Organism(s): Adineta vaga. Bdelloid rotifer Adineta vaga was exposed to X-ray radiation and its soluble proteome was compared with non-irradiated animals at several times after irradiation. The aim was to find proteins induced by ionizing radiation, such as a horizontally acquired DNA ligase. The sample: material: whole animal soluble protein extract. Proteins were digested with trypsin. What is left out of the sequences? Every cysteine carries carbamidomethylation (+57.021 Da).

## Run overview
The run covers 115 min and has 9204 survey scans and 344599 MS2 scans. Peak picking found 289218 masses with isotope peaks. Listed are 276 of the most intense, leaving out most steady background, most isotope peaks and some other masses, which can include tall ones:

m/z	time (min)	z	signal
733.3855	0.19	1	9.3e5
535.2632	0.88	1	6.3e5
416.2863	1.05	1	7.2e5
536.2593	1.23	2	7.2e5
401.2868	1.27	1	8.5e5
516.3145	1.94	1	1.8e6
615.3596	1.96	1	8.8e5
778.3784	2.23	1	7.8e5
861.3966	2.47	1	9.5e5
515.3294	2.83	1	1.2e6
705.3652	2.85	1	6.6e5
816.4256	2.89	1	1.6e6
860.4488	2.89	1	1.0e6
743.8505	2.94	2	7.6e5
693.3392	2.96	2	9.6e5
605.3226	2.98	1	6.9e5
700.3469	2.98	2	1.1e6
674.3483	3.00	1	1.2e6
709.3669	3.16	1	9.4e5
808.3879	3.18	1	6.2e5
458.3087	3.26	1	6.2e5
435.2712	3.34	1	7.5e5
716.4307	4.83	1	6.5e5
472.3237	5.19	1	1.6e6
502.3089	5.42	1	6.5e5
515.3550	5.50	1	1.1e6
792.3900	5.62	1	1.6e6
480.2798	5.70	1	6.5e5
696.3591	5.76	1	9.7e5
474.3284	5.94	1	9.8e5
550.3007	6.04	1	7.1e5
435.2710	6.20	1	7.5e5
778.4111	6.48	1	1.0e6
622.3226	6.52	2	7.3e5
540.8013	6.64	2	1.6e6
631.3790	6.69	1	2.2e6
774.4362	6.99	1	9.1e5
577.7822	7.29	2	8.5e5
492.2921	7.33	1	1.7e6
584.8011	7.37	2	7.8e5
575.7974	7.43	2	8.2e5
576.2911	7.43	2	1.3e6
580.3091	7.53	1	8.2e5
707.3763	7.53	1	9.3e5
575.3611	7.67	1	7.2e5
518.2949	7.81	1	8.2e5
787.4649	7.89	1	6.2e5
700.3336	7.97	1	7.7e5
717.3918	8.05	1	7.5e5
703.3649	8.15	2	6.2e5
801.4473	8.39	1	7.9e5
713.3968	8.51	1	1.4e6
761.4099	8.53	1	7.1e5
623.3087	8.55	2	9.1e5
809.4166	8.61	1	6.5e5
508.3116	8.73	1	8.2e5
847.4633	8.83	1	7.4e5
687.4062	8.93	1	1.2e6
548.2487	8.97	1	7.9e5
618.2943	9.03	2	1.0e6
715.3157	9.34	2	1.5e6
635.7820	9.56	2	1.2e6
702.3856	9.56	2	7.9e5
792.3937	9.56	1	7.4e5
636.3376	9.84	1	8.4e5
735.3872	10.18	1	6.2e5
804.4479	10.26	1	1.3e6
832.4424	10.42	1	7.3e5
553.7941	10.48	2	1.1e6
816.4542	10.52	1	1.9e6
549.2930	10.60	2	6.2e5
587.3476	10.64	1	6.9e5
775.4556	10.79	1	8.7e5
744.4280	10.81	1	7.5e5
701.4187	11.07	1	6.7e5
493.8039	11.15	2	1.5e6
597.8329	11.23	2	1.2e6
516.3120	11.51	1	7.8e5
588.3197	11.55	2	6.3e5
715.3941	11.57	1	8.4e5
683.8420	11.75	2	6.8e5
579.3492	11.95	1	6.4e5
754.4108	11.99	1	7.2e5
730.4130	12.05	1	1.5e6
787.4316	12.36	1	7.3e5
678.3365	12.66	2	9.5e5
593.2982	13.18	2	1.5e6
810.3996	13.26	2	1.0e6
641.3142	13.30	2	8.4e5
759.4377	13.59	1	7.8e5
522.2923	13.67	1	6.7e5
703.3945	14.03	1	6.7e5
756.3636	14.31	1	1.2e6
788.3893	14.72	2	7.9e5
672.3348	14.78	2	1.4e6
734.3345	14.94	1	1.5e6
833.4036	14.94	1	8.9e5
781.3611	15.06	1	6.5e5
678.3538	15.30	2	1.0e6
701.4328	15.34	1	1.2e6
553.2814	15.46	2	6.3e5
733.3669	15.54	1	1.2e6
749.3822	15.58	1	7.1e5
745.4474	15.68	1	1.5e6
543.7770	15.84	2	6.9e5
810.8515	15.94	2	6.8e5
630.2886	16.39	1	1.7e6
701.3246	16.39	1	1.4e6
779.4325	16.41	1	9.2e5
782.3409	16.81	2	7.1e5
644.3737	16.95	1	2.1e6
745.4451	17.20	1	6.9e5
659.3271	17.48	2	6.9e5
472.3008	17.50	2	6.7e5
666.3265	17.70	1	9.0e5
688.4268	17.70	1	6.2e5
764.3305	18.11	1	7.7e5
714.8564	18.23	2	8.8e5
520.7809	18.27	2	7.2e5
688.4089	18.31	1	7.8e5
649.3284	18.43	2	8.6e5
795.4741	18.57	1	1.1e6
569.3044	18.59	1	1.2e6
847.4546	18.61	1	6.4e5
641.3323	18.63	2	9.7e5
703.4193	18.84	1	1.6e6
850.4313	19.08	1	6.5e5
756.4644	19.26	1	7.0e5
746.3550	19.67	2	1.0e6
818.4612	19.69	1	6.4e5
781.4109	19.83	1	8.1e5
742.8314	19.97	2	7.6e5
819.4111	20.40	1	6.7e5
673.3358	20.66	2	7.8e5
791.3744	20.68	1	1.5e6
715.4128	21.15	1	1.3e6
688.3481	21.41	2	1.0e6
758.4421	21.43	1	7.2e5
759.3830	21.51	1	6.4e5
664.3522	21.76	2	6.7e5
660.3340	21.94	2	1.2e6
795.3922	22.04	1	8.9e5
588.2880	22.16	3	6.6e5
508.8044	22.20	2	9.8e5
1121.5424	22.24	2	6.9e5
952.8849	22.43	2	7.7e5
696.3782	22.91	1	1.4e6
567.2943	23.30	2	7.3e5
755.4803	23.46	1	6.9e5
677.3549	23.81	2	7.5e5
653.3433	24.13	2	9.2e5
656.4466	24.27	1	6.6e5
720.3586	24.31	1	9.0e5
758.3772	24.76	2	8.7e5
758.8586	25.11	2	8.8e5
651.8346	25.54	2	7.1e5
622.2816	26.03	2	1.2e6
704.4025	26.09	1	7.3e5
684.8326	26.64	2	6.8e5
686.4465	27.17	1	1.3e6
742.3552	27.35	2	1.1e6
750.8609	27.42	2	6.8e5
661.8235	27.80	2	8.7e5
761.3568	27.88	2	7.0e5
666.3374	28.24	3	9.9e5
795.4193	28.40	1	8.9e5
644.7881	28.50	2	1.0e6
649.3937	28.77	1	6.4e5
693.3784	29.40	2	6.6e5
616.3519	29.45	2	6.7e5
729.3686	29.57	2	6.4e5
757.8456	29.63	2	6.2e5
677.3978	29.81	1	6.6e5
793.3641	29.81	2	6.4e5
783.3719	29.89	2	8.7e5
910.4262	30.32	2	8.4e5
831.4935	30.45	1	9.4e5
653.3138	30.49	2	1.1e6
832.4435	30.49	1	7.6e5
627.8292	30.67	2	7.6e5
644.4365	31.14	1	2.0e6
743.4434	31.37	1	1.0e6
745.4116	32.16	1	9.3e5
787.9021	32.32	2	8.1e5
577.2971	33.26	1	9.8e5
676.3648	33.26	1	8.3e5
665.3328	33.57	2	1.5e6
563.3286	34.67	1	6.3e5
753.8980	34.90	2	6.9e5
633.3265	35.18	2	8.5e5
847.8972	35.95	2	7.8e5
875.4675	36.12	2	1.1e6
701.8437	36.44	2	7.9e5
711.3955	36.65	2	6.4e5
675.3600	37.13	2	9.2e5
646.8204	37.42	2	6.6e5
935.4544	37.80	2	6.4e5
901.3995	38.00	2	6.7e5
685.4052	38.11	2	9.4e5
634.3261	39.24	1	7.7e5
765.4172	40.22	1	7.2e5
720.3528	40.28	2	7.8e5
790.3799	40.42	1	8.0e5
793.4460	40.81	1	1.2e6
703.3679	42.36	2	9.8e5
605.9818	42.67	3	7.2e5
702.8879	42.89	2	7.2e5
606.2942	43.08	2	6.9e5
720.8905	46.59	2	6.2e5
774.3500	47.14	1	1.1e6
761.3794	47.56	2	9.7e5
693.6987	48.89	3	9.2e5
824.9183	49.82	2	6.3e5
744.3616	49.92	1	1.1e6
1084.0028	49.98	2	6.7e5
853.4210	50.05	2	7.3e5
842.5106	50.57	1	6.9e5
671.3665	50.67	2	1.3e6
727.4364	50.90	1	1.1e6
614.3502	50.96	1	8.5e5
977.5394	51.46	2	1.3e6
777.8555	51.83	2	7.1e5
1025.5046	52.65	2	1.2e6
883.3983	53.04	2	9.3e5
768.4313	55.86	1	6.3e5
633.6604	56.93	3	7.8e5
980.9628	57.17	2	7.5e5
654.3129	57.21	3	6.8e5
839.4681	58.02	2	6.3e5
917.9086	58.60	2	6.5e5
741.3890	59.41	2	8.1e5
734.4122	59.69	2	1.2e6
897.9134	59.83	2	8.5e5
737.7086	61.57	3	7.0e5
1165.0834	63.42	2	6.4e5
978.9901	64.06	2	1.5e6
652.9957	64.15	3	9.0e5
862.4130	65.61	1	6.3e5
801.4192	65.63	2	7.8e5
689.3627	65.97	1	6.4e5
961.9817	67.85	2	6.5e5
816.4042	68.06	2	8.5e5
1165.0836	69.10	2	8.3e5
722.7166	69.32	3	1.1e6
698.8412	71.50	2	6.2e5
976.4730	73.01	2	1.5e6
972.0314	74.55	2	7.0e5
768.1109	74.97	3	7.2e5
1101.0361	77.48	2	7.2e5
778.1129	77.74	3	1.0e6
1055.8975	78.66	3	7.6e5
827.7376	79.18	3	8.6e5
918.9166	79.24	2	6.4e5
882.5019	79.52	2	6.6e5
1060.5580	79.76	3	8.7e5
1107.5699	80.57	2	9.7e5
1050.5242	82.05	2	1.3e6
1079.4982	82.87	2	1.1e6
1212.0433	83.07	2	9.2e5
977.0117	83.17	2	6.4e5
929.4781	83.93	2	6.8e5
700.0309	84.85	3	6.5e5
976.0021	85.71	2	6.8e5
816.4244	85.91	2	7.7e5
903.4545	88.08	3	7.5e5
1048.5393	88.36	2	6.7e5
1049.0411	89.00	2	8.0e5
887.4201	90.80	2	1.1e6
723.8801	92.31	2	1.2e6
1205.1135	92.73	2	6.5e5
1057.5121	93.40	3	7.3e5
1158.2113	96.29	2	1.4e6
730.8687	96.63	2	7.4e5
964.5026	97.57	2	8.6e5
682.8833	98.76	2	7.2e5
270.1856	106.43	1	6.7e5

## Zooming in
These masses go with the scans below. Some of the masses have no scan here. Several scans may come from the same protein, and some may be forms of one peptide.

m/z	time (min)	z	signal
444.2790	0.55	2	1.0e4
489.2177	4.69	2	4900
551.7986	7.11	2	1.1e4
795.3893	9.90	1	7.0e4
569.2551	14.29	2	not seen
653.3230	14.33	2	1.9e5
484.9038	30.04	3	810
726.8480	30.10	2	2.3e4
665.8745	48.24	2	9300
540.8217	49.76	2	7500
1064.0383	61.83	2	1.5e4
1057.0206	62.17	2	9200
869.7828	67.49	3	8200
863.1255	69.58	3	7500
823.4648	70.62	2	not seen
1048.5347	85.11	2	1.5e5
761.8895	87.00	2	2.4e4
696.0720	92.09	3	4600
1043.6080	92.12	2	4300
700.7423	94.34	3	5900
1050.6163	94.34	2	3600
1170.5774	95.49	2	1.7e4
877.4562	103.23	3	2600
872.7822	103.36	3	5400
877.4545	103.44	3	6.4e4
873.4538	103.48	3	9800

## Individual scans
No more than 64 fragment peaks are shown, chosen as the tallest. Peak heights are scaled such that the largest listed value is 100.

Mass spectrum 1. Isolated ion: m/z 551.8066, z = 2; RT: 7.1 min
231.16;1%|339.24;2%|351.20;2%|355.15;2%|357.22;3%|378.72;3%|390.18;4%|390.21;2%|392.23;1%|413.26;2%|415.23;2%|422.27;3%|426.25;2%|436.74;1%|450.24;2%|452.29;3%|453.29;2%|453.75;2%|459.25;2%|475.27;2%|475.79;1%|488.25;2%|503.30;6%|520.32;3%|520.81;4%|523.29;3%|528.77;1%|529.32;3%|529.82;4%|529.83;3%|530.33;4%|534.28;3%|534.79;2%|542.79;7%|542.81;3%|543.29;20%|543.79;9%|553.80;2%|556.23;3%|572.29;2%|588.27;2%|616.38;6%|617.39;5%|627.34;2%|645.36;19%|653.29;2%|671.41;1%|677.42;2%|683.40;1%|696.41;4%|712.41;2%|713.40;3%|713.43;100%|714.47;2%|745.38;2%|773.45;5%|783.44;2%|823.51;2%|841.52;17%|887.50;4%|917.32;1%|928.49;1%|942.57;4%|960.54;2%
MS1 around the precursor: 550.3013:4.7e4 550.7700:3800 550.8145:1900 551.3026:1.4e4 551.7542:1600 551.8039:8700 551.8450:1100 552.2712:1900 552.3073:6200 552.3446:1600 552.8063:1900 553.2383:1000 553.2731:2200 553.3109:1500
Identified fragments: int(KPL) (339.24), y6²⁺ (357.22), b3 (390.18), y3 (390.21), int(PLLQ) (452.29), y4 (503.30), parent-H2O²⁺ (542.79), parent-NH3²⁺ (543.29), y5 (616.38), y6-NH3 (696.41), b6 (713.40), y6 (713.43), y7-H2O (823.51), y7 (841.52), b8 (928.49), y8 (942.57)
Possible peptides:
1. CTKPLLQSR (confidence 99%)

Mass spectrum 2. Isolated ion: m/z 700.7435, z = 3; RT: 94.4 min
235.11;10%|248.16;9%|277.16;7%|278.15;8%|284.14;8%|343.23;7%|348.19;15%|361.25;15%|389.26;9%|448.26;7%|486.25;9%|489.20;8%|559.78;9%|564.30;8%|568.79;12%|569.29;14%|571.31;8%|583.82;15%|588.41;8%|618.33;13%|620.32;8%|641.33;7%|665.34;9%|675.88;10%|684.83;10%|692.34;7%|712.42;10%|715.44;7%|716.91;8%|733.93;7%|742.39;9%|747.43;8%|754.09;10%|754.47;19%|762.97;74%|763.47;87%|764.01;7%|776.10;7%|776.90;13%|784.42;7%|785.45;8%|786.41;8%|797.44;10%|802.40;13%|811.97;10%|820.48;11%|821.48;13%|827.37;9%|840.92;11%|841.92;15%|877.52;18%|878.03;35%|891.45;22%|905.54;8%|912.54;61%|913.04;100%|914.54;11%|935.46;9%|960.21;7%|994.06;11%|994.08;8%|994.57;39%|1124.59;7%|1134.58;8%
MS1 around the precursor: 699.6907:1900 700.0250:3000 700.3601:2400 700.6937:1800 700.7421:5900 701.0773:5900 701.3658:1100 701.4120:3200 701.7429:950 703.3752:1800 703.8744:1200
Identified fragments: y2 (248.16), b2 (277.16), y3-H2O (343.23), b3 (348.19), y3 (361.25), y13²⁺ (762.97), y13²⁺ iso1 (763.47), b7 (802.40), y14-NH3²⁺ (811.97), y14²⁺ (820.48), y16²⁺ (912.54), y16²⁺ iso1 (913.04)
Possible peptides:
1. LYALDPELKDELILIITK (confidence 90%)

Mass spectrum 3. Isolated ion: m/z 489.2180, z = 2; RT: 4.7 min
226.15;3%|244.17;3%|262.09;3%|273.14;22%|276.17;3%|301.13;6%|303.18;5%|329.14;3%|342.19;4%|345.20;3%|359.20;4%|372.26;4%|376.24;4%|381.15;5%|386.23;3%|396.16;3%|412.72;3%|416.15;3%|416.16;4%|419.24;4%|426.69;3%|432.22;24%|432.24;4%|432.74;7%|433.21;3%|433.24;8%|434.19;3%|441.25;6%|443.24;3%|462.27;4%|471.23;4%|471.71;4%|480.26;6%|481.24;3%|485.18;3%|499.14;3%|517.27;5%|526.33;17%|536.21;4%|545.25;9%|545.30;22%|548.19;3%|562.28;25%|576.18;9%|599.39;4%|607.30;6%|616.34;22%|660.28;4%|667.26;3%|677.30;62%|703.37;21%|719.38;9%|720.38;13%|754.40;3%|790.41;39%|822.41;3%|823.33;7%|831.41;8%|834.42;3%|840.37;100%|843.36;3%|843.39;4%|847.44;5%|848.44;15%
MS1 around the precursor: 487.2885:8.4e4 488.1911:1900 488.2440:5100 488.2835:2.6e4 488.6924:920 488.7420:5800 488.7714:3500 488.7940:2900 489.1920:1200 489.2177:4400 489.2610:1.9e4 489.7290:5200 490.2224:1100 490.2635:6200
Identified fragments: a2 (273.14), b2 (301.13), b3 (416.15), y4-NH3 (545.25), a4 (548.19), y4 (562.28), b4 (576.18), y5-NH3 (660.28), y5 (677.30), y6-NH3 (823.33), y6 (840.37)
Possible peptides:
1. HYDCLNR (confidence 90%)

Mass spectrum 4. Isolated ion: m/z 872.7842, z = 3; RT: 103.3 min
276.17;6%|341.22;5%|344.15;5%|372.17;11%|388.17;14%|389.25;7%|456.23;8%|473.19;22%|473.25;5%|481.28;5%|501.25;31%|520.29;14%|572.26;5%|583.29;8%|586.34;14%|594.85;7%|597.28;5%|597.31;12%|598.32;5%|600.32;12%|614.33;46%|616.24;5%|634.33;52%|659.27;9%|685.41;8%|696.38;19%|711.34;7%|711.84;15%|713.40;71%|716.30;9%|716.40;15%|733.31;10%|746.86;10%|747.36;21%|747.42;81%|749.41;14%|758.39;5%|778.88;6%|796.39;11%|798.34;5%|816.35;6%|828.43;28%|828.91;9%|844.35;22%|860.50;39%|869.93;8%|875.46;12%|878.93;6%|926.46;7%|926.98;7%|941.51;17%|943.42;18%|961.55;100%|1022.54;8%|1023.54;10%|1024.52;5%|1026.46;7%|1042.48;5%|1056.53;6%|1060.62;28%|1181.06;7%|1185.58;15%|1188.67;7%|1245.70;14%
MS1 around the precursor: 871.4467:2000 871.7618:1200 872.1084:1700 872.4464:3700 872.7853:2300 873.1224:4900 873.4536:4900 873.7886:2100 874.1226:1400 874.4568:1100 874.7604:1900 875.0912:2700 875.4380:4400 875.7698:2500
Identified fragments: no ion series assigned
Possible peptides: not identified

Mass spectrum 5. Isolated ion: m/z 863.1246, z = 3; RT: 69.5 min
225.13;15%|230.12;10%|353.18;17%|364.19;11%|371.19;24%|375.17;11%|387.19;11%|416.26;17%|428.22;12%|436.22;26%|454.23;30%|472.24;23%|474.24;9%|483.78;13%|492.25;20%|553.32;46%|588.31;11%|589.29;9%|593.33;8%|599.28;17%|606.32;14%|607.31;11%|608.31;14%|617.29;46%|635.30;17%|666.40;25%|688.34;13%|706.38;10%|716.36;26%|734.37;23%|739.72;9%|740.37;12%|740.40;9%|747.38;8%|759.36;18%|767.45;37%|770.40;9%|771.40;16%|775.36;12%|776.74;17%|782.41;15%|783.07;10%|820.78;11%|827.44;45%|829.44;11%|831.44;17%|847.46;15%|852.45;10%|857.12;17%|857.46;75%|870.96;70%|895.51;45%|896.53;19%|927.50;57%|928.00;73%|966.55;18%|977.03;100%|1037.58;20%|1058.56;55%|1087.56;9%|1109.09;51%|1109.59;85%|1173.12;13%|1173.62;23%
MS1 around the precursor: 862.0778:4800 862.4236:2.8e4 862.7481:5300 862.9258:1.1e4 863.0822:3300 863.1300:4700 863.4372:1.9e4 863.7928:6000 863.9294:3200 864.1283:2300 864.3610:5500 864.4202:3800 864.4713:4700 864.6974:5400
Identified fragments: b2-H2O (225.13), int(QT) (230.12), b3-H2O (353.18), int(TYV) (364.19), b3 (371.19), y4 (416.26), b4-H2O (454.23), b4 (472.24), y9²⁺ (483.78), int(QTYV) (492.25), y5 (553.32), a5 (607.31), b5-H2O (617.29), b5 (635.30), y6 (666.40), int(PDKEFA) (688.34), a6 (706.38), b6-H2O (716.36), b6 (734.37), y7 (767.45), y14-NH3²⁺ (770.40), y21³⁺ (782.41), y15²⁺ (827.44), b7-H2O (829.44), b7 (847.46), parent-H2O³⁺ (857.12), parent-NH3³⁺ (857.46), y16²⁺ (870.96), y8 (895.51), y17²⁺ (927.50), y17²⁺ iso1 (928.00), y9 (966.55), y18²⁺ (977.03), y10 (1037.58), y19²⁺ (1058.56), y20²⁺ (1109.09), y20²⁺ iso1 (1109.59), y21²⁺ (1173.12), y21²⁺ iso1 (1173.62)
Possible peptides:
1. ELQTYVLSPDKEFAAQTIHAIGR (confidence 99%)

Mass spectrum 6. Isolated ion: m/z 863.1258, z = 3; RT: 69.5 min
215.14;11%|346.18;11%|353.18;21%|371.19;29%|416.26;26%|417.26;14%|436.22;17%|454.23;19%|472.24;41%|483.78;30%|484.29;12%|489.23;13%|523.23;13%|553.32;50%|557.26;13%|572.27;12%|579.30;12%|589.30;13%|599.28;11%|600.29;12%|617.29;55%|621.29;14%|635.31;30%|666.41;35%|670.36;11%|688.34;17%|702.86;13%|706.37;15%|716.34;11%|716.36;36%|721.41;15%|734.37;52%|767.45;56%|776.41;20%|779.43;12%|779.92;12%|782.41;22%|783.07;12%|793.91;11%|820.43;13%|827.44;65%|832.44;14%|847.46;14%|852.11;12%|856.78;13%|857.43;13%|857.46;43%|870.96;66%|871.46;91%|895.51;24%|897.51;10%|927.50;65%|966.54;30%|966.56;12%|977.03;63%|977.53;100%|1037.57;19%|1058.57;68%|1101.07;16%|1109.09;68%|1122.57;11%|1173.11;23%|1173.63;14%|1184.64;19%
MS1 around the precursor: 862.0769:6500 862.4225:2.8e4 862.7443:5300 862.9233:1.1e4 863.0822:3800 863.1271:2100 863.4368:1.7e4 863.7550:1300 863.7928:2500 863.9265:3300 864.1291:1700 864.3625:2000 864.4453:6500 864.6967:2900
The same precursor as scan 5 and at about the same time. Shared peaks include that scan's y15²⁺, y16²⁺, y17²⁺, y18²⁺, y19²⁺, y20²⁺, y21²⁺ and y21³⁺.
Identified fragments: a2 (215.14), b3-H2O (353.18), b3 (371.19), y4 (416.26), b4-H2O (454.23), b4 (472.24), y9²⁺ (483.78), y5 (553.32), b5-H2O (617.29), b5 (635.31), y6 (666.41), b6-H2O (716.36), y13²⁺ (721.41), b6 (734.37), y7 (767.45), y21³⁺ (782.41), y15²⁺ (827.44), b7 (847.46), parent-NH3³⁺ (857.46), y16²⁺ (870.96), y16²⁺ iso1 (871.46), y8 (895.51), y17²⁺ (927.50), y9 (966.54), y18²⁺ (977.03), y18²⁺ iso1 (977.53), y19²⁺ (1058.57), y20²⁺ (1109.09), y21²⁺ (1173.11), y11 (1184.64)
Possible peptides:
1. ELQTYVLSPDKEFAAQTIHAIGR (confidence 99%)

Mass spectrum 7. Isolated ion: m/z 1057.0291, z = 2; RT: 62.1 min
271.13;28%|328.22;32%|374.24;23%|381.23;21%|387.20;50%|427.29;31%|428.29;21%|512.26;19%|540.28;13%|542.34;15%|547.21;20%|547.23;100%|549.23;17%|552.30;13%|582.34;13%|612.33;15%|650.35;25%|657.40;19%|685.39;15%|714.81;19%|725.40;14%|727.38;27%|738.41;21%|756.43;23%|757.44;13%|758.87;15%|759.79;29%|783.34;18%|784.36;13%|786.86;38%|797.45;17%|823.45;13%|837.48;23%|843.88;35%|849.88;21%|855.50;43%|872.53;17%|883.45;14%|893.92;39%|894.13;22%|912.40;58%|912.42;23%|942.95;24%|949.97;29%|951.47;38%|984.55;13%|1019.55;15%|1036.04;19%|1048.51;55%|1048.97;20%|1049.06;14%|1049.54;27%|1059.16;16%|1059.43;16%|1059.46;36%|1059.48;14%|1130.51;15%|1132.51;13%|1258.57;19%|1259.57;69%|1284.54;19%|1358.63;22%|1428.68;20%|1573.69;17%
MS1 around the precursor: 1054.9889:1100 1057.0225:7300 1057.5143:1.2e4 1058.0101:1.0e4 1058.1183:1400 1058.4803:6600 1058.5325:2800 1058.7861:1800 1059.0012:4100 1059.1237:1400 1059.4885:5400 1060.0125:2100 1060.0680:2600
Identified fragments: b3 (328.22), y3 (387.20), b4 (427.29), y4 (547.23), b7 (685.39), b8-H2O (738.41), b8 (756.43), y6 (783.34), y14²⁺ (786.86), b9-H2O (837.48), y15²⁺ (843.88), b9 (855.50), y7 (912.40), y17²⁺ (949.97), parent-NH3²⁺ (1048.51), y8 (1059.46), y9 (1130.51), y10 (1258.57), y12 (1428.68)
Possible peptides:
1. TILVNGSAVQAFEHVCPDR (confidence 99%)

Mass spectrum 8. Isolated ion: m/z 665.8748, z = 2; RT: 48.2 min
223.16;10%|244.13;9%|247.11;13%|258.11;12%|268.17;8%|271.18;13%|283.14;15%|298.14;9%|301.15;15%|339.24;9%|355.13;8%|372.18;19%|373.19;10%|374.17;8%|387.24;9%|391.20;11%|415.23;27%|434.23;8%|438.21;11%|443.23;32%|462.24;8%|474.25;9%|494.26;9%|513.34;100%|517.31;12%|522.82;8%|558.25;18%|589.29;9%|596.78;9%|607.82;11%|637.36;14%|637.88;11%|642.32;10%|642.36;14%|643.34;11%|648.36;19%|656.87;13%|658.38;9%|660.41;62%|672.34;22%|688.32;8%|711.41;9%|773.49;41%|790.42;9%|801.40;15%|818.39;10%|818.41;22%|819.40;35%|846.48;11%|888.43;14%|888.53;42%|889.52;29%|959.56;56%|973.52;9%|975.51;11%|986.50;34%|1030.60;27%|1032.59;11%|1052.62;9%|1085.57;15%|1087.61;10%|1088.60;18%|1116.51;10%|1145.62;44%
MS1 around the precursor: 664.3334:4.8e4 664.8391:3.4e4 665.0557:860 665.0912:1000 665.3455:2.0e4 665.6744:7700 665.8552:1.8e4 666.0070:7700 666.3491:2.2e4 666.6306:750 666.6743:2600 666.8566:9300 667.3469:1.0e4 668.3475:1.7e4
Identified fragments: int(KD) (244.13), int(DAA) (258.11), int(PAV) (268.17), b3-H2O (283.14), b3 (301.15), b4 (372.18), a5 (415.23), b5 (443.23), y5 (513.34), b6 (558.25), y12²⁺ (637.36), parent-H2O²⁺ (656.87), y6 (660.41), y7 (773.49), b8 (818.41), y8 (888.53), y9 (959.56), b10 (986.50), y10 (1030.60), b11 (1085.57), y11 (1145.62)
Possible peptides:
1. GKDAADLFPAVVK (confidence 99%)

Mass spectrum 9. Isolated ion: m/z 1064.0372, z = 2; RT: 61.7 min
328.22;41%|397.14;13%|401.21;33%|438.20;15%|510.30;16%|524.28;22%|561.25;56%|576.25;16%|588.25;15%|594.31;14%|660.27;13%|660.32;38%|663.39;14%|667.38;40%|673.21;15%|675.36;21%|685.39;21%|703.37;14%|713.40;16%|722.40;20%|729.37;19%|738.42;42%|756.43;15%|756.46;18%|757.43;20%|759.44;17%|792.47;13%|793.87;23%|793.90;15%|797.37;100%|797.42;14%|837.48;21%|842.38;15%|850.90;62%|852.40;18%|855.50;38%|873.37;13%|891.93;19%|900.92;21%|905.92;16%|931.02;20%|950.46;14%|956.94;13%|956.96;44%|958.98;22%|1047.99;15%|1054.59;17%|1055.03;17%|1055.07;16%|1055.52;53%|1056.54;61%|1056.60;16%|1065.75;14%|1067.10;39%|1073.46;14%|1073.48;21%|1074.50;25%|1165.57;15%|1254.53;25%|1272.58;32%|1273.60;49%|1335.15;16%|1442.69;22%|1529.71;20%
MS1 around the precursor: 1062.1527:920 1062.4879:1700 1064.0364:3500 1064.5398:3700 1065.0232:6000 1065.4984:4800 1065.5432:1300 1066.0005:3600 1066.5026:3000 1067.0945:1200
Identified fragments: b3 (328.22), y3 (401.21), y4 (561.25), y5 (660.32), b7-H2O (667.38), b7 (685.39), b8-H2O (738.42), b8 (756.43), y14²⁺ (793.87), y6 (797.37), b9-H2O (837.48), y15-NH3²⁺ (842.38), y15²⁺ (850.90), b9 (855.50), y16-NH3²⁺ (891.93), y17²⁺ (956.96), b11 (1054.59), parent-H2O²⁺ (1055.03), parent-NH3²⁺ (1055.52), y8 (1073.48), y8 iso1 (1074.50), y10 (1272.58), y12 (1442.69), y13 (1529.71)
Possible peptides:
1. TILVNGSAVQAFEHVCPER (confidence 99%)

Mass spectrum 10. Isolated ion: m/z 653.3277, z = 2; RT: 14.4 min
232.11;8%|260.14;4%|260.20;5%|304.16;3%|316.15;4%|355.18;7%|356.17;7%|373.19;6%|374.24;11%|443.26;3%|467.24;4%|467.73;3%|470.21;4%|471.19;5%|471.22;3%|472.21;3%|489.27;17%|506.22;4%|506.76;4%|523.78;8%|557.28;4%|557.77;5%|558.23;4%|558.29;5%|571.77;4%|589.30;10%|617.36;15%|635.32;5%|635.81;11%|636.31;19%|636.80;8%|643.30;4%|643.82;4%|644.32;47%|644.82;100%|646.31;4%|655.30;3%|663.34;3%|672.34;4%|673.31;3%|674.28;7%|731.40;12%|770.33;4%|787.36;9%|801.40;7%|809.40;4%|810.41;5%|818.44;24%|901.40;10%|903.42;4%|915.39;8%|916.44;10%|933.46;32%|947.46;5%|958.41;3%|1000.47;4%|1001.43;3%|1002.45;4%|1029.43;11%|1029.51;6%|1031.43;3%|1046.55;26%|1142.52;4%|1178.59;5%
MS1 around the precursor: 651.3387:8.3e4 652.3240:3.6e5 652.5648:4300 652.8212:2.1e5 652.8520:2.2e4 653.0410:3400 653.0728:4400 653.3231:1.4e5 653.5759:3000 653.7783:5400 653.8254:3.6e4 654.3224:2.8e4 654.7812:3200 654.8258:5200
Identified fragments: a2 (232.11), y2 (260.20), int(LDS) (316.15), b3-H2O (355.18), b3-NH3 (356.17), b3 (373.19), y3 (374.24), y8²⁺ (467.24), b4-H2O (470.21), b4-NH3 (471.19), y4 (489.27), y9²⁺ (523.78), b5-NH3 (558.23), b10-NH3²⁺ (571.77), y10²⁺ (589.30), y5 (617.36), parent-H2O²⁺ (644.32), parent-NH3²⁺ (644.82), y6 (731.40), y7-NH3 (801.40), y7 (818.44), b8-NH3 (915.39), y8-NH3 (916.44), y8 (933.46), b9-NH3 (1029.43), y9-NH3 (1029.51), y9 (1046.55), b10-NH3 (1142.52)
Possible peptides:
1. QMLDSNKDNLK (confidence 99%)

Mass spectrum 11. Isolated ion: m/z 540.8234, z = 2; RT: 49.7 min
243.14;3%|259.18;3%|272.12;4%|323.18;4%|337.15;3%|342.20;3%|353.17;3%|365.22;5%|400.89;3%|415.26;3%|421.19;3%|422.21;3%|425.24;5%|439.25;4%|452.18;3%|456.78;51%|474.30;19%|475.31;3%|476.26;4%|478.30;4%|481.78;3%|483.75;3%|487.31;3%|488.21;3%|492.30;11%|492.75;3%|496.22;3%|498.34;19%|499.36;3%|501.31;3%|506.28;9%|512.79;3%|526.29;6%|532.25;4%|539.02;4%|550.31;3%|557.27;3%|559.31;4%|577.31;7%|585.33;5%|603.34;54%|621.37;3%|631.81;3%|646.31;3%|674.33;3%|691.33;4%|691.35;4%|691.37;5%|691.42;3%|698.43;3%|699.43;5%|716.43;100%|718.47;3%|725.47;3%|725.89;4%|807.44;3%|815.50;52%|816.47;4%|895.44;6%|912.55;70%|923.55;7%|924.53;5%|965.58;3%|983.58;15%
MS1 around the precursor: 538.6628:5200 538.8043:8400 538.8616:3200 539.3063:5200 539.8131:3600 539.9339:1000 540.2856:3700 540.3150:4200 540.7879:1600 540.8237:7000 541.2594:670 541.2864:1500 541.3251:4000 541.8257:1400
Identified fragments: b4 (365.22), int(PVLE) (439.25), y8²⁺ (456.78), y4 (474.30), b5 (478.30), y9²⁺ (492.30), int(PVLES) (526.29), y5-H2O (585.33), y5 (603.34), y6-H2O (698.43), y6 (716.43), y7 (815.50), y8 (912.55), y9-H2O (965.58), y9 (983.58)
Possible peptides:
1. PAPVLESIVR (confidence 99%)

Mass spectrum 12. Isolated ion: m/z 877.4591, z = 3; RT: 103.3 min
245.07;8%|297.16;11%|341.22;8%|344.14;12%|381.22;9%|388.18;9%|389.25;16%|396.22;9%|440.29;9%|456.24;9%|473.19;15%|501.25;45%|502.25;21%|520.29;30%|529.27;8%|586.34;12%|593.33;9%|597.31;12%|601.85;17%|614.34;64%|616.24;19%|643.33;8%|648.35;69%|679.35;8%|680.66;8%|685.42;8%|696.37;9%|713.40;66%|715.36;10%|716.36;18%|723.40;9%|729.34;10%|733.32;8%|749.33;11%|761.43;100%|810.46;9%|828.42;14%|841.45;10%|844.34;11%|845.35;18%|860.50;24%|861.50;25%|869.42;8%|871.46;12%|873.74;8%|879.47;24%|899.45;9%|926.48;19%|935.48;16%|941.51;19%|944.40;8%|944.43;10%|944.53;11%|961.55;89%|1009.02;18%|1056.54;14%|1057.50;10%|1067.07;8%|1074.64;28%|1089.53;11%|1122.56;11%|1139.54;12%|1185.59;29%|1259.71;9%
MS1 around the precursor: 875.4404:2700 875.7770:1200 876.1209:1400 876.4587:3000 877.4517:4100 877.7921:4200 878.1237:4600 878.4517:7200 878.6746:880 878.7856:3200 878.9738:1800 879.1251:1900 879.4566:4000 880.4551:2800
Identified fragments: no ion series assigned
Possible peptides: unknown

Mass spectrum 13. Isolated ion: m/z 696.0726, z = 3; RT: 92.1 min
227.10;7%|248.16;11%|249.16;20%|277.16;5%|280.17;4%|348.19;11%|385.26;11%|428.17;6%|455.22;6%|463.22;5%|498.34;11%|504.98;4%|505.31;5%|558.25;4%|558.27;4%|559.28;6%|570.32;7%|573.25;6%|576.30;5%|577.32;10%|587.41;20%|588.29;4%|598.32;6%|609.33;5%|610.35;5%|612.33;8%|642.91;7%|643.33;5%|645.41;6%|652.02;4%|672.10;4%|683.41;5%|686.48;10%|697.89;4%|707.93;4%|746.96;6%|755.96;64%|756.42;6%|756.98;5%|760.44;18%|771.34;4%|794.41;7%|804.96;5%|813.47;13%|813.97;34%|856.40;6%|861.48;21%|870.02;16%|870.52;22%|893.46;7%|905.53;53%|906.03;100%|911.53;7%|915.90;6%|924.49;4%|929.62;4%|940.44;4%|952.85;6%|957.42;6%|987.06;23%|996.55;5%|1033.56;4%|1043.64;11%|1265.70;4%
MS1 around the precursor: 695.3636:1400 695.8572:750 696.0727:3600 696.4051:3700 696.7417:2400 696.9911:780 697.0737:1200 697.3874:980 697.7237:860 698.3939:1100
Identified fragments: int(PE) (227.10), y2 (248.16), a2 (249.16), b2 (277.16), b3 (348.19), int(YALD) (463.22), b5 (576.30), y5 (587.41), y11²⁺ (642.91), y6 (686.48), y13-H2O²⁺ (746.96), y13²⁺ (755.96), y14-NH3²⁺ (804.96), y14²⁺ (813.47), y15²⁺ (870.02), y15²⁺ iso1 (870.52), y16²⁺ (905.53), y16²⁺ iso1 (906.03), b16-NH3²⁺ (911.53), y17²⁺ (987.06), y9 (1043.64)
Possible peptides:
1. LYALDPELKDELVLIITK (confidence 98%)

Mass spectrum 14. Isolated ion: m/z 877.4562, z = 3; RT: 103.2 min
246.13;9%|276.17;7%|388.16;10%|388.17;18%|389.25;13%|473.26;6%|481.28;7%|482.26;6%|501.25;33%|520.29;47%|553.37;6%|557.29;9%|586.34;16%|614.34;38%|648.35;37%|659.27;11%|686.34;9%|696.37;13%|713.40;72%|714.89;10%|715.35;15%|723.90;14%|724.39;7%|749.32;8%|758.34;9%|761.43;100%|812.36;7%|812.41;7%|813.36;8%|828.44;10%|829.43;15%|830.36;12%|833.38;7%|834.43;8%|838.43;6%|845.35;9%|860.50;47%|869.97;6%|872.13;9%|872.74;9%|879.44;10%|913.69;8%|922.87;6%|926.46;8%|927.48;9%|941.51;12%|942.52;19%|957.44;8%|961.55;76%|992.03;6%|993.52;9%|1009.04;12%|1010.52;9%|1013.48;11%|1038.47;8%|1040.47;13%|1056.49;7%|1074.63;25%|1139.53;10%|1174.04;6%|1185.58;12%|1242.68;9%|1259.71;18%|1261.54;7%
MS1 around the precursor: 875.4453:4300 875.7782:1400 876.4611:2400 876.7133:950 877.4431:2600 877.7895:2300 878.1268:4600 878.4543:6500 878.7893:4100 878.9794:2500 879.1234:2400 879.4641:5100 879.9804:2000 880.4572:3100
Identified fragments: no ion series assigned
Possible peptides: unidentified

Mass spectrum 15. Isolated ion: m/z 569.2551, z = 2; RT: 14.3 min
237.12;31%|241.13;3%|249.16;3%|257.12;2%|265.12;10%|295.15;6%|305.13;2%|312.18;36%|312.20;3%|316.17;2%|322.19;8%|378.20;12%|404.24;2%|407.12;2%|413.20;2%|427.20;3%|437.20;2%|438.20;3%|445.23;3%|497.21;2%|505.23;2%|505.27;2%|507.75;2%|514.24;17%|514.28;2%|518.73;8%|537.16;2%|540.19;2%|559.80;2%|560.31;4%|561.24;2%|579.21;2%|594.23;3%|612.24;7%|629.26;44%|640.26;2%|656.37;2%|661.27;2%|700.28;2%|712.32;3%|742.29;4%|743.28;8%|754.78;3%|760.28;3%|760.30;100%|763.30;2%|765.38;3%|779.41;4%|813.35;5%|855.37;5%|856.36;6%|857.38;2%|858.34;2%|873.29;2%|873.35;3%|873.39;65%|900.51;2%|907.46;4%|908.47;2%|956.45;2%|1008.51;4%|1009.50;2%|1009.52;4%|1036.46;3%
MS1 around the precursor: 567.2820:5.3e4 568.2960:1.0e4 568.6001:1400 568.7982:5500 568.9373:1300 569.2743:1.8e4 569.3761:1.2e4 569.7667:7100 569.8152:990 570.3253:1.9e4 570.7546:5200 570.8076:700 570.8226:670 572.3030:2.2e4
Identified fragments: a2 (237.12), b2 (265.12), y2-NH3 (295.15), y2 (312.18), b3 (378.20), y3 (427.20), y7²⁺ (437.20), y4-NH3 (497.21), y4 (514.24), y8²⁺ (518.73), y5-NH3 (612.24), y5 (629.26), y6-H2O (742.29), y6-NH3 (743.28), y6 (760.30), y7-H2O (855.37), y7-NH3 (856.36), y7 (873.39), y8 (1036.46)
Possible peptides:
1. TYIMDSDHR (confidence 99%)

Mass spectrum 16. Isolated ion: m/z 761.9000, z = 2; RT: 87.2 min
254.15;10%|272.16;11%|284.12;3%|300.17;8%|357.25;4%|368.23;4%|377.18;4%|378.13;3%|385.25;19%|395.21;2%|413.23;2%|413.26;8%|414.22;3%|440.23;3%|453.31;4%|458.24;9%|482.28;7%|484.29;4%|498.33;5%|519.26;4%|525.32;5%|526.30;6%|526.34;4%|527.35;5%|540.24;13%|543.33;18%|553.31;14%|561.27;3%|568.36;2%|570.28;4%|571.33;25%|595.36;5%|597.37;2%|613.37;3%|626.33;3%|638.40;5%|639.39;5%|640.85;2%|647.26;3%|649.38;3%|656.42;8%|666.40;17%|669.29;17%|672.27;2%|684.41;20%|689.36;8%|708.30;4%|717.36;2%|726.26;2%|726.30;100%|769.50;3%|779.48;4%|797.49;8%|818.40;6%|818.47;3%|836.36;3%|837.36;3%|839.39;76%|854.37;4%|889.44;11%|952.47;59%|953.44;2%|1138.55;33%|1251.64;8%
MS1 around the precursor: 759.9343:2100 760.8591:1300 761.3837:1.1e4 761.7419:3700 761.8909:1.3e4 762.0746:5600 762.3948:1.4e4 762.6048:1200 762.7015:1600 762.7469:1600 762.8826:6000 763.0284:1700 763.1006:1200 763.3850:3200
Identified fragments: b3-H2O (254.15), b3 (272.16), int(LW) (300.17), a4 (357.25), y3 (377.18), b4 (385.25), int(ILW) (413.26), int(ILWL) (526.34), y4 (540.24), a5 (543.33), b5-H2O (553.31), y9-NH3²⁺ (561.27), b5 (571.33), y10²⁺ (626.33), a6 (656.42), b6-H2O (666.40), y5 (669.29), b6 (684.41), y6-H2O (708.30), y6 (726.30), a7 (769.50), b7-H2O (779.48), b7 (797.49), y7 (839.39), y8 (952.47), y9 (1138.55), y10 (1251.64)
Possible peptides:
1. ASILWLIGEYSDR (confidence 99%)

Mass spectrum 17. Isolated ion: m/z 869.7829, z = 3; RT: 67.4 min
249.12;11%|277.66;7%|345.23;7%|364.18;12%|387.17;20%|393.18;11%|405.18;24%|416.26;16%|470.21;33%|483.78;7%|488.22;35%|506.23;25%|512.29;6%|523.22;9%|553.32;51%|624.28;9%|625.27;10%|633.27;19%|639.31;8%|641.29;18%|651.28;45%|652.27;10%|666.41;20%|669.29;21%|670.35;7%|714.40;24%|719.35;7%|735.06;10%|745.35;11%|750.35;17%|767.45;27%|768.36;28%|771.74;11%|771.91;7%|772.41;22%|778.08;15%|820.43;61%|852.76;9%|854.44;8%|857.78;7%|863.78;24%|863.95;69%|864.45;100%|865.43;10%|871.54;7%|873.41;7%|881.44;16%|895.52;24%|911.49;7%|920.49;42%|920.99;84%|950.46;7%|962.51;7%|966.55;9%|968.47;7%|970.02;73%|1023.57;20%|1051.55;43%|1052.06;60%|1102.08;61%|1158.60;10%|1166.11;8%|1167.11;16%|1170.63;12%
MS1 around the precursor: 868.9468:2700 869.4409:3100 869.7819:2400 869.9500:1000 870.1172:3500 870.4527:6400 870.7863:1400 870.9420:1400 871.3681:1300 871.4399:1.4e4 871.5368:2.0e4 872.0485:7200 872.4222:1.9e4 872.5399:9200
Identified fragments: a2 (249.12), y3 (345.23), int(TYV) (364.18), b3-H2O (387.17), int(QTY) (393.18), b3 (405.18), y4 (416.26), y9²⁺ (483.78), b4-H2O (488.22), b4 (506.23), y10²⁺ (512.29), y5 (553.32), a5 (641.29), b5-H2O (651.28), b5-NH3 (652.27), y6 (666.41), b5 (669.29), y13²⁺ (714.40), b12²⁺ (719.35), y20³⁺ (735.06), b6-H2O (750.35), y7 (767.45), b6 (768.36), y14²⁺ (771.91), y15²⁺ (820.43), parent-H2O³⁺ (863.78), y16²⁺ (863.95), y16²⁺ iso1 (864.45), b7 (881.44), y8 (895.52), y17-H2O²⁺ (911.49), y17²⁺ (920.49), y17²⁺ iso1 (920.99), b8-H2O (950.46), y9 (966.55), b8 (968.47), y18²⁺ (970.02), y10 (1023.57), y19²⁺ (1051.55), y19²⁺ iso1 (1052.06), y20²⁺ (1102.08), y21²⁺ (1166.11), y11 (1170.63)
Possible peptides:
1. EFQTYVLSPDKEFGAQTIHAIGR (confidence 99%)

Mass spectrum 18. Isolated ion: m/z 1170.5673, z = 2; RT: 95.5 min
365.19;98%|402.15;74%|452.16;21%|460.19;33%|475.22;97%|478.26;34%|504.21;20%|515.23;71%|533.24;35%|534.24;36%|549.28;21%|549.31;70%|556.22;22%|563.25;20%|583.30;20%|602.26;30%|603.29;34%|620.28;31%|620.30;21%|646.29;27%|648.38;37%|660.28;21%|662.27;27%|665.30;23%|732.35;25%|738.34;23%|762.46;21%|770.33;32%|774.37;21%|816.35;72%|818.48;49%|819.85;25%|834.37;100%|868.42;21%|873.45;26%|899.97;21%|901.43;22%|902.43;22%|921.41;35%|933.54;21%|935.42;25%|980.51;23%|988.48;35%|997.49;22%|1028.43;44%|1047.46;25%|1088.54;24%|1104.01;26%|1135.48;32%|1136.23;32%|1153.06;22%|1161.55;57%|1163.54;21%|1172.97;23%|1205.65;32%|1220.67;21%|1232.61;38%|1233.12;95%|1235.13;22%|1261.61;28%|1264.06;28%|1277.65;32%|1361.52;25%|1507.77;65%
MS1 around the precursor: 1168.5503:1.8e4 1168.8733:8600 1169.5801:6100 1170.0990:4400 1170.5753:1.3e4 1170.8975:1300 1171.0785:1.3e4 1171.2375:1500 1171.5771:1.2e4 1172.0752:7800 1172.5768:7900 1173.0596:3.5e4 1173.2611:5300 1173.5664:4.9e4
Identified fragments: y3 (365.19), b4-H2O (402.15), y4 (478.26), b5-H2O (515.23), b5 (533.24), y5 (549.31), b6-H2O (602.26), b6 (620.28), y6 (648.38), b8-H2O (816.35), y8 (818.48), b8 (834.37), b9 (935.42), b11 (1135.48), parent-H2O²⁺ (1161.55), y11 (1205.65)
Possible peptides:
1. CASTISDVTEACLNGLVALMSK (confidence 90%)

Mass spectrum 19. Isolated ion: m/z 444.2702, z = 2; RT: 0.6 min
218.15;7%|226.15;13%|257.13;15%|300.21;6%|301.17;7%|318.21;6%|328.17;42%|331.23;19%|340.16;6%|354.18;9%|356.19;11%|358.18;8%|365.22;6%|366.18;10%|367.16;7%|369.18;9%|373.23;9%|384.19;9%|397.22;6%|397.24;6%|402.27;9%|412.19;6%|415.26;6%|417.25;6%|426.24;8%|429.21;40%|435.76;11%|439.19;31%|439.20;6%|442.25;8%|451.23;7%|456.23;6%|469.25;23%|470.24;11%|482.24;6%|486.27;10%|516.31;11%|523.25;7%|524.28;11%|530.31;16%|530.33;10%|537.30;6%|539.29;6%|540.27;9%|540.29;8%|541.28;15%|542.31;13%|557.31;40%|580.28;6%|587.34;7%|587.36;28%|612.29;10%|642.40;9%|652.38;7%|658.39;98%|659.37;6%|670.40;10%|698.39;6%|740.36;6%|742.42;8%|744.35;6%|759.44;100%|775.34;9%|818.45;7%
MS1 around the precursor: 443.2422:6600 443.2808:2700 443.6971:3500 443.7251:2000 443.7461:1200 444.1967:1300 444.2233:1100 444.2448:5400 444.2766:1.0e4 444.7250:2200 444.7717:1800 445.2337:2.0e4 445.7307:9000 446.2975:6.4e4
Identified fragments: y2 (218.15), int(AAN) (257.13), y3 (331.23), y4 (402.27), parent-NH3²⁺ (435.76), b5-NH3 (469.25), b5 (486.27), y5 (516.31), b6-H2O (539.29), b6-NH3 (540.27), b6 (557.31), y6 (587.36), a7 (642.40), b7-H2O (652.38), y7 (658.39), b7 (670.40), y8 (759.44)
Possible peptides:
1. KTAANAIAK (confidence 99%)

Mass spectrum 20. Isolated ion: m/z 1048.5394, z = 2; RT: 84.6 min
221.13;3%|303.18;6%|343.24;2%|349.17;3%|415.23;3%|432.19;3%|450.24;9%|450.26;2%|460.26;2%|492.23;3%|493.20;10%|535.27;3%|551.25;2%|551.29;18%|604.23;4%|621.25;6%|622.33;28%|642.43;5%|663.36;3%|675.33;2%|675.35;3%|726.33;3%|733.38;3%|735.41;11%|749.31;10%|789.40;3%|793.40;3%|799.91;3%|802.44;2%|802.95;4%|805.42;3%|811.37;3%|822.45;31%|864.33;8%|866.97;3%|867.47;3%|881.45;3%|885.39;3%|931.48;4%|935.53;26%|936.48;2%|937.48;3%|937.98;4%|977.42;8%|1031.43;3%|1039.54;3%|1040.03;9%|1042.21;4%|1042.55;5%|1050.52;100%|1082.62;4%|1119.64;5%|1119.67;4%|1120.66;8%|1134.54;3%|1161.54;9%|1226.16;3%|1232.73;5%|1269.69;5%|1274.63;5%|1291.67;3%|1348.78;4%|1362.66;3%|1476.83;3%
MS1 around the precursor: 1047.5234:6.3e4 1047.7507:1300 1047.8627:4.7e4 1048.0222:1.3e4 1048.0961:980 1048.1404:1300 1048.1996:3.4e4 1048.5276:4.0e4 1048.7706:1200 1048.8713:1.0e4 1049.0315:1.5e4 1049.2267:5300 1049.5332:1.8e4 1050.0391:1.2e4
Identified fragments: y2 (303.18), y3 (450.24), b4 (493.20), y4 (551.29), b5-NH3 (604.23), b5 (621.25), y5 (622.33), y6 (735.41), b6 (749.31), y14²⁺ (802.44), y7-NH3 (805.42), y7 (822.45), b7 (864.33), y15²⁺ (866.97), y15²⁺ iso1 (867.47), y16²⁺ (931.48), y8 (935.53), b8 (977.42), b9-NH3 (1031.43), parent-H2O²⁺ (1039.54), parent-NH3²⁺ (1040.03), y10 (1119.67), b10 (1161.54), y11 (1232.73), b11 (1274.63)
Possible peptides:
1. YAEEQQDLALLSIATFQR (confidence 99%)

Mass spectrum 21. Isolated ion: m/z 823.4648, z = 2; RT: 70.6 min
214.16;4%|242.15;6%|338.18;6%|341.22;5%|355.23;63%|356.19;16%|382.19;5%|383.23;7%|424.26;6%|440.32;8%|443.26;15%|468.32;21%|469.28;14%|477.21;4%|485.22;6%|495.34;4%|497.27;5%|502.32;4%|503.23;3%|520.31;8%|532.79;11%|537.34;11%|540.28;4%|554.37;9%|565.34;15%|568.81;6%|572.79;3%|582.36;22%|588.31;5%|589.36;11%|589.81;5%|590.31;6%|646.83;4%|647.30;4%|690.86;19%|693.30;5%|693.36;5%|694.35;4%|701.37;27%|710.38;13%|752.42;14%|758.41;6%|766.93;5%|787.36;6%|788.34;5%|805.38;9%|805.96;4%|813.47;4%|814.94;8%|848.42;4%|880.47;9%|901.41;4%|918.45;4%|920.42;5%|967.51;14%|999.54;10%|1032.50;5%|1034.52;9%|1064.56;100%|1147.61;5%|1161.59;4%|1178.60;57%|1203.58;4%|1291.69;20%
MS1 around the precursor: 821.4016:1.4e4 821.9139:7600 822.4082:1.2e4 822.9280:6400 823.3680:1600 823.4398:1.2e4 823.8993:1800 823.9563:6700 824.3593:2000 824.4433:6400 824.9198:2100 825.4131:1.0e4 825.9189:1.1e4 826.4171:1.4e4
Identified fragments: int(LQ-CO) (214.16), int(LQ) (242.15), b3 (355.23), int(QIN) (356.19), a4 (440.32), b4 (468.32), int(LQIN) (469.28), y4 (502.32), y9²⁺ (532.79), a5 (554.37), b5-NH3 (565.34), b5 (582.36), y5 (589.36), y10²⁺ (589.81), y12-H2O²⁺ (701.37), y12²⁺ (710.38), y6 (752.42), y13-NH3²⁺ (758.41), y13²⁺ (766.93), parent-NH3²⁺ (814.94), y7 (880.47), y8 (967.51), y9 (1064.56), y10-NH3 (1161.59), y10 (1178.60), y11 (1291.69)
Possible peptides:
1. LLQINPSQYSEIIK (confidence 99%)

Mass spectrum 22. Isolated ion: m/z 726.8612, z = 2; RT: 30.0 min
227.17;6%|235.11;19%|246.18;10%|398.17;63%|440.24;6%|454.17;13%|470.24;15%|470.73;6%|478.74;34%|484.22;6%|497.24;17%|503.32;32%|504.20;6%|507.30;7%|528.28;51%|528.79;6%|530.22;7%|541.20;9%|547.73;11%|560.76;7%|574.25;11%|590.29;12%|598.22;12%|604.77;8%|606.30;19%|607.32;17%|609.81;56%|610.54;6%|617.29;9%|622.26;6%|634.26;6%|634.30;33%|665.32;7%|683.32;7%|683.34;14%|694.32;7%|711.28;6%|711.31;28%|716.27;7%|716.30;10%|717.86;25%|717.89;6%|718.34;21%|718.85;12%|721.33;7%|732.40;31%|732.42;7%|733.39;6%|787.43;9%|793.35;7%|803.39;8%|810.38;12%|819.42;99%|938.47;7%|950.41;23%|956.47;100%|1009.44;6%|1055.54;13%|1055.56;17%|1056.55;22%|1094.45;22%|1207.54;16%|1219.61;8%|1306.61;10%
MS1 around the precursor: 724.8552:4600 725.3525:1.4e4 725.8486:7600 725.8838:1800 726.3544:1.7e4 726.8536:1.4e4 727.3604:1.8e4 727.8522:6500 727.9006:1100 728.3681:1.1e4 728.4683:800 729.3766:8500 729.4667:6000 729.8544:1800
Identified fragments: b2 (235.11), y2 (246.18), b3 (398.17), y9²⁺ (478.74), b4 (497.24), y5 (503.32), y10²⁺ (528.28), b10²⁺ (547.73), a5 (606.30), y11²⁺ (609.81), b5 (634.30), y12²⁺ (683.34), parent-H2O²⁺ (717.86), parent-NH3²⁺ (718.34), b6 (721.33), y7 (732.40), y8 (819.42), y9-H2O (938.47), b8 (950.41), y9 (956.47), y10 (1055.54), b10 (1094.45), b11 (1207.54), b12 (1306.61)
Possible peptides:
1. SFYVHSNDSGLVK (confidence 99%)

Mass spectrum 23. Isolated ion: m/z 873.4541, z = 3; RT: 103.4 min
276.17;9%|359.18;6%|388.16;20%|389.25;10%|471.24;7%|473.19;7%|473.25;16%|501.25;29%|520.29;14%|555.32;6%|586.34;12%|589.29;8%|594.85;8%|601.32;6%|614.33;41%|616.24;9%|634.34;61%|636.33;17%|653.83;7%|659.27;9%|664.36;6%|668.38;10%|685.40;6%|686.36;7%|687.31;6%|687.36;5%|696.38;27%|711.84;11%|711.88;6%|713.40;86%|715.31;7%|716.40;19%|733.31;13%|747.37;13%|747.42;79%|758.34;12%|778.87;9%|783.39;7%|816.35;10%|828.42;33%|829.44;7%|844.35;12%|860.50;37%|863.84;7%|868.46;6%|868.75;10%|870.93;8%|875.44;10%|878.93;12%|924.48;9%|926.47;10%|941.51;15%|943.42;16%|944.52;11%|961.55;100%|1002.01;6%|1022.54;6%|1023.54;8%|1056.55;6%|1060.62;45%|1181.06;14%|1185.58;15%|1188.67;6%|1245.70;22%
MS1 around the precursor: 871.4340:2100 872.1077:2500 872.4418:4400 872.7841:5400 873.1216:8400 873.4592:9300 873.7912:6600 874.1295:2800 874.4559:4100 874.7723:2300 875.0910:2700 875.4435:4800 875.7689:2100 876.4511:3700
Identified fragments: y2 (276.17), b3 (388.16), y3 (389.25), int(DIDE) (473.19), a4 (473.25), b4 (501.25), y4 (520.29), a5 (586.34), b5 (614.33), y5 (634.34), a6 (685.40), b6-NH3 (696.38), b6 (713.40), y6 (747.42), b7 (828.42), b8-NH3 (924.48), b8 (941.51), b9 (1056.55), b10 (1185.58)
Possible peptides:
1. LCNLLVDIDEW[Oxidation]GQVTVLNMLTR (confidence 99%)

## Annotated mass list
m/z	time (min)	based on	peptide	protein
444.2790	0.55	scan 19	KTAANAIAK	AP-3 complex subunit beta (A0A815CJ93)
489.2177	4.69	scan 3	HYDCLNR	a variant or close relative of AP-3 complex subunit beta (A0A815CJ93)
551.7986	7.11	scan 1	CTKPLLQSR	AP-3 complex subunit beta (A0A815CJ93)
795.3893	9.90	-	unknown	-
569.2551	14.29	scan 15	TYIMDSDHR	AP-3 complex subunit beta (A0A815CJ93)
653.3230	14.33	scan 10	QMLDSNKDNLK	AP-3 complex subunit beta (A0A815CJ93)
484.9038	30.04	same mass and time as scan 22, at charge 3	SFYVHSNDSGLVK	AP-3 complex subunit beta (A0A815CJ93)
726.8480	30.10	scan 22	SFYVHSNDSGLVK	AP-3 complex subunit beta (A0A815CJ93)
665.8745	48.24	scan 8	GKDAADLFPAVVK	a variant or close relative of AP-3 complex subunit beta (A0A815CJ93)
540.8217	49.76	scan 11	PAPVLESIVR	AP-3 complex subunit beta (A0A815CJ93)
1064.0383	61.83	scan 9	TILVNGSAVQAFEHVCPER	AP-3 complex subunit beta (A0A815CJ93)
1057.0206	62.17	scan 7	TILVNGSAVQAFEHVCPDR	a variant or close relative of AP-3 complex subunit beta (A0A815CJ93)
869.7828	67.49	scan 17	EFQTYVLSPDKEFGAQTIHAIGR	AP-3 complex subunit beta (A0A815CJ93)
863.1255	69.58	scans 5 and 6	ELQTYVLSPDKEFAAQTIHAIGR	a variant or close relative of AP-3 complex subunit beta (A0A815CJ93)
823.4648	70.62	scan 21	LLQINPSQYSEIIK	AP-3 complex subunit beta (A0A815CJ93)
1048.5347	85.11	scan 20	YAEEQQDLALLSIATFQR	AP-3 complex subunit beta (A0A815CJ93)
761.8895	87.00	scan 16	ASILWLIGEYSDR	AP-3 complex subunit beta (A0A815CJ93)
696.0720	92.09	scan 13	LYALDPELKDELVLIITK	AP-3 complex subunit beta (A0A815CJ93)
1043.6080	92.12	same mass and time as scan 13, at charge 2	LYALDPELKDELVLIITK	AP-3 complex subunit beta (A0A815CJ93)
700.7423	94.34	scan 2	LYALDPELKDELILIITK	a variant or close relative of AP-3 complex subunit beta (A0A815CJ93)
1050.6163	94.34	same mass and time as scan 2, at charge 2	LYALDPELKDELILIITK	a variant or close relative of AP-3 complex subunit beta (A0A815CJ93)
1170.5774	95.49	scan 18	CASTISDVTEACLNGLVALMSK	AP-3 complex subunit beta (A0A815CJ93)
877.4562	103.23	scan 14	unknown	-
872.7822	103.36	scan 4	unknown	-
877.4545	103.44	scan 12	unknown	-
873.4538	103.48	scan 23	LCNLLVDIDEW[Oxidation]GQVTVLNMLTR	AP-3 complex subunit beta (A0A815CJ93)

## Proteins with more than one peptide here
- Scans 1, 2, 3, 5, 6, 7, 8, 9, 10, 11, 13, 15, 16, 17, 18, 19, 20, 21, 22 and 23: 19 peptides of AP-3 complex subunit beta (EDS130_LOCUS29738, A0A815CJ93, Adineta ricciae) or of its close relatives.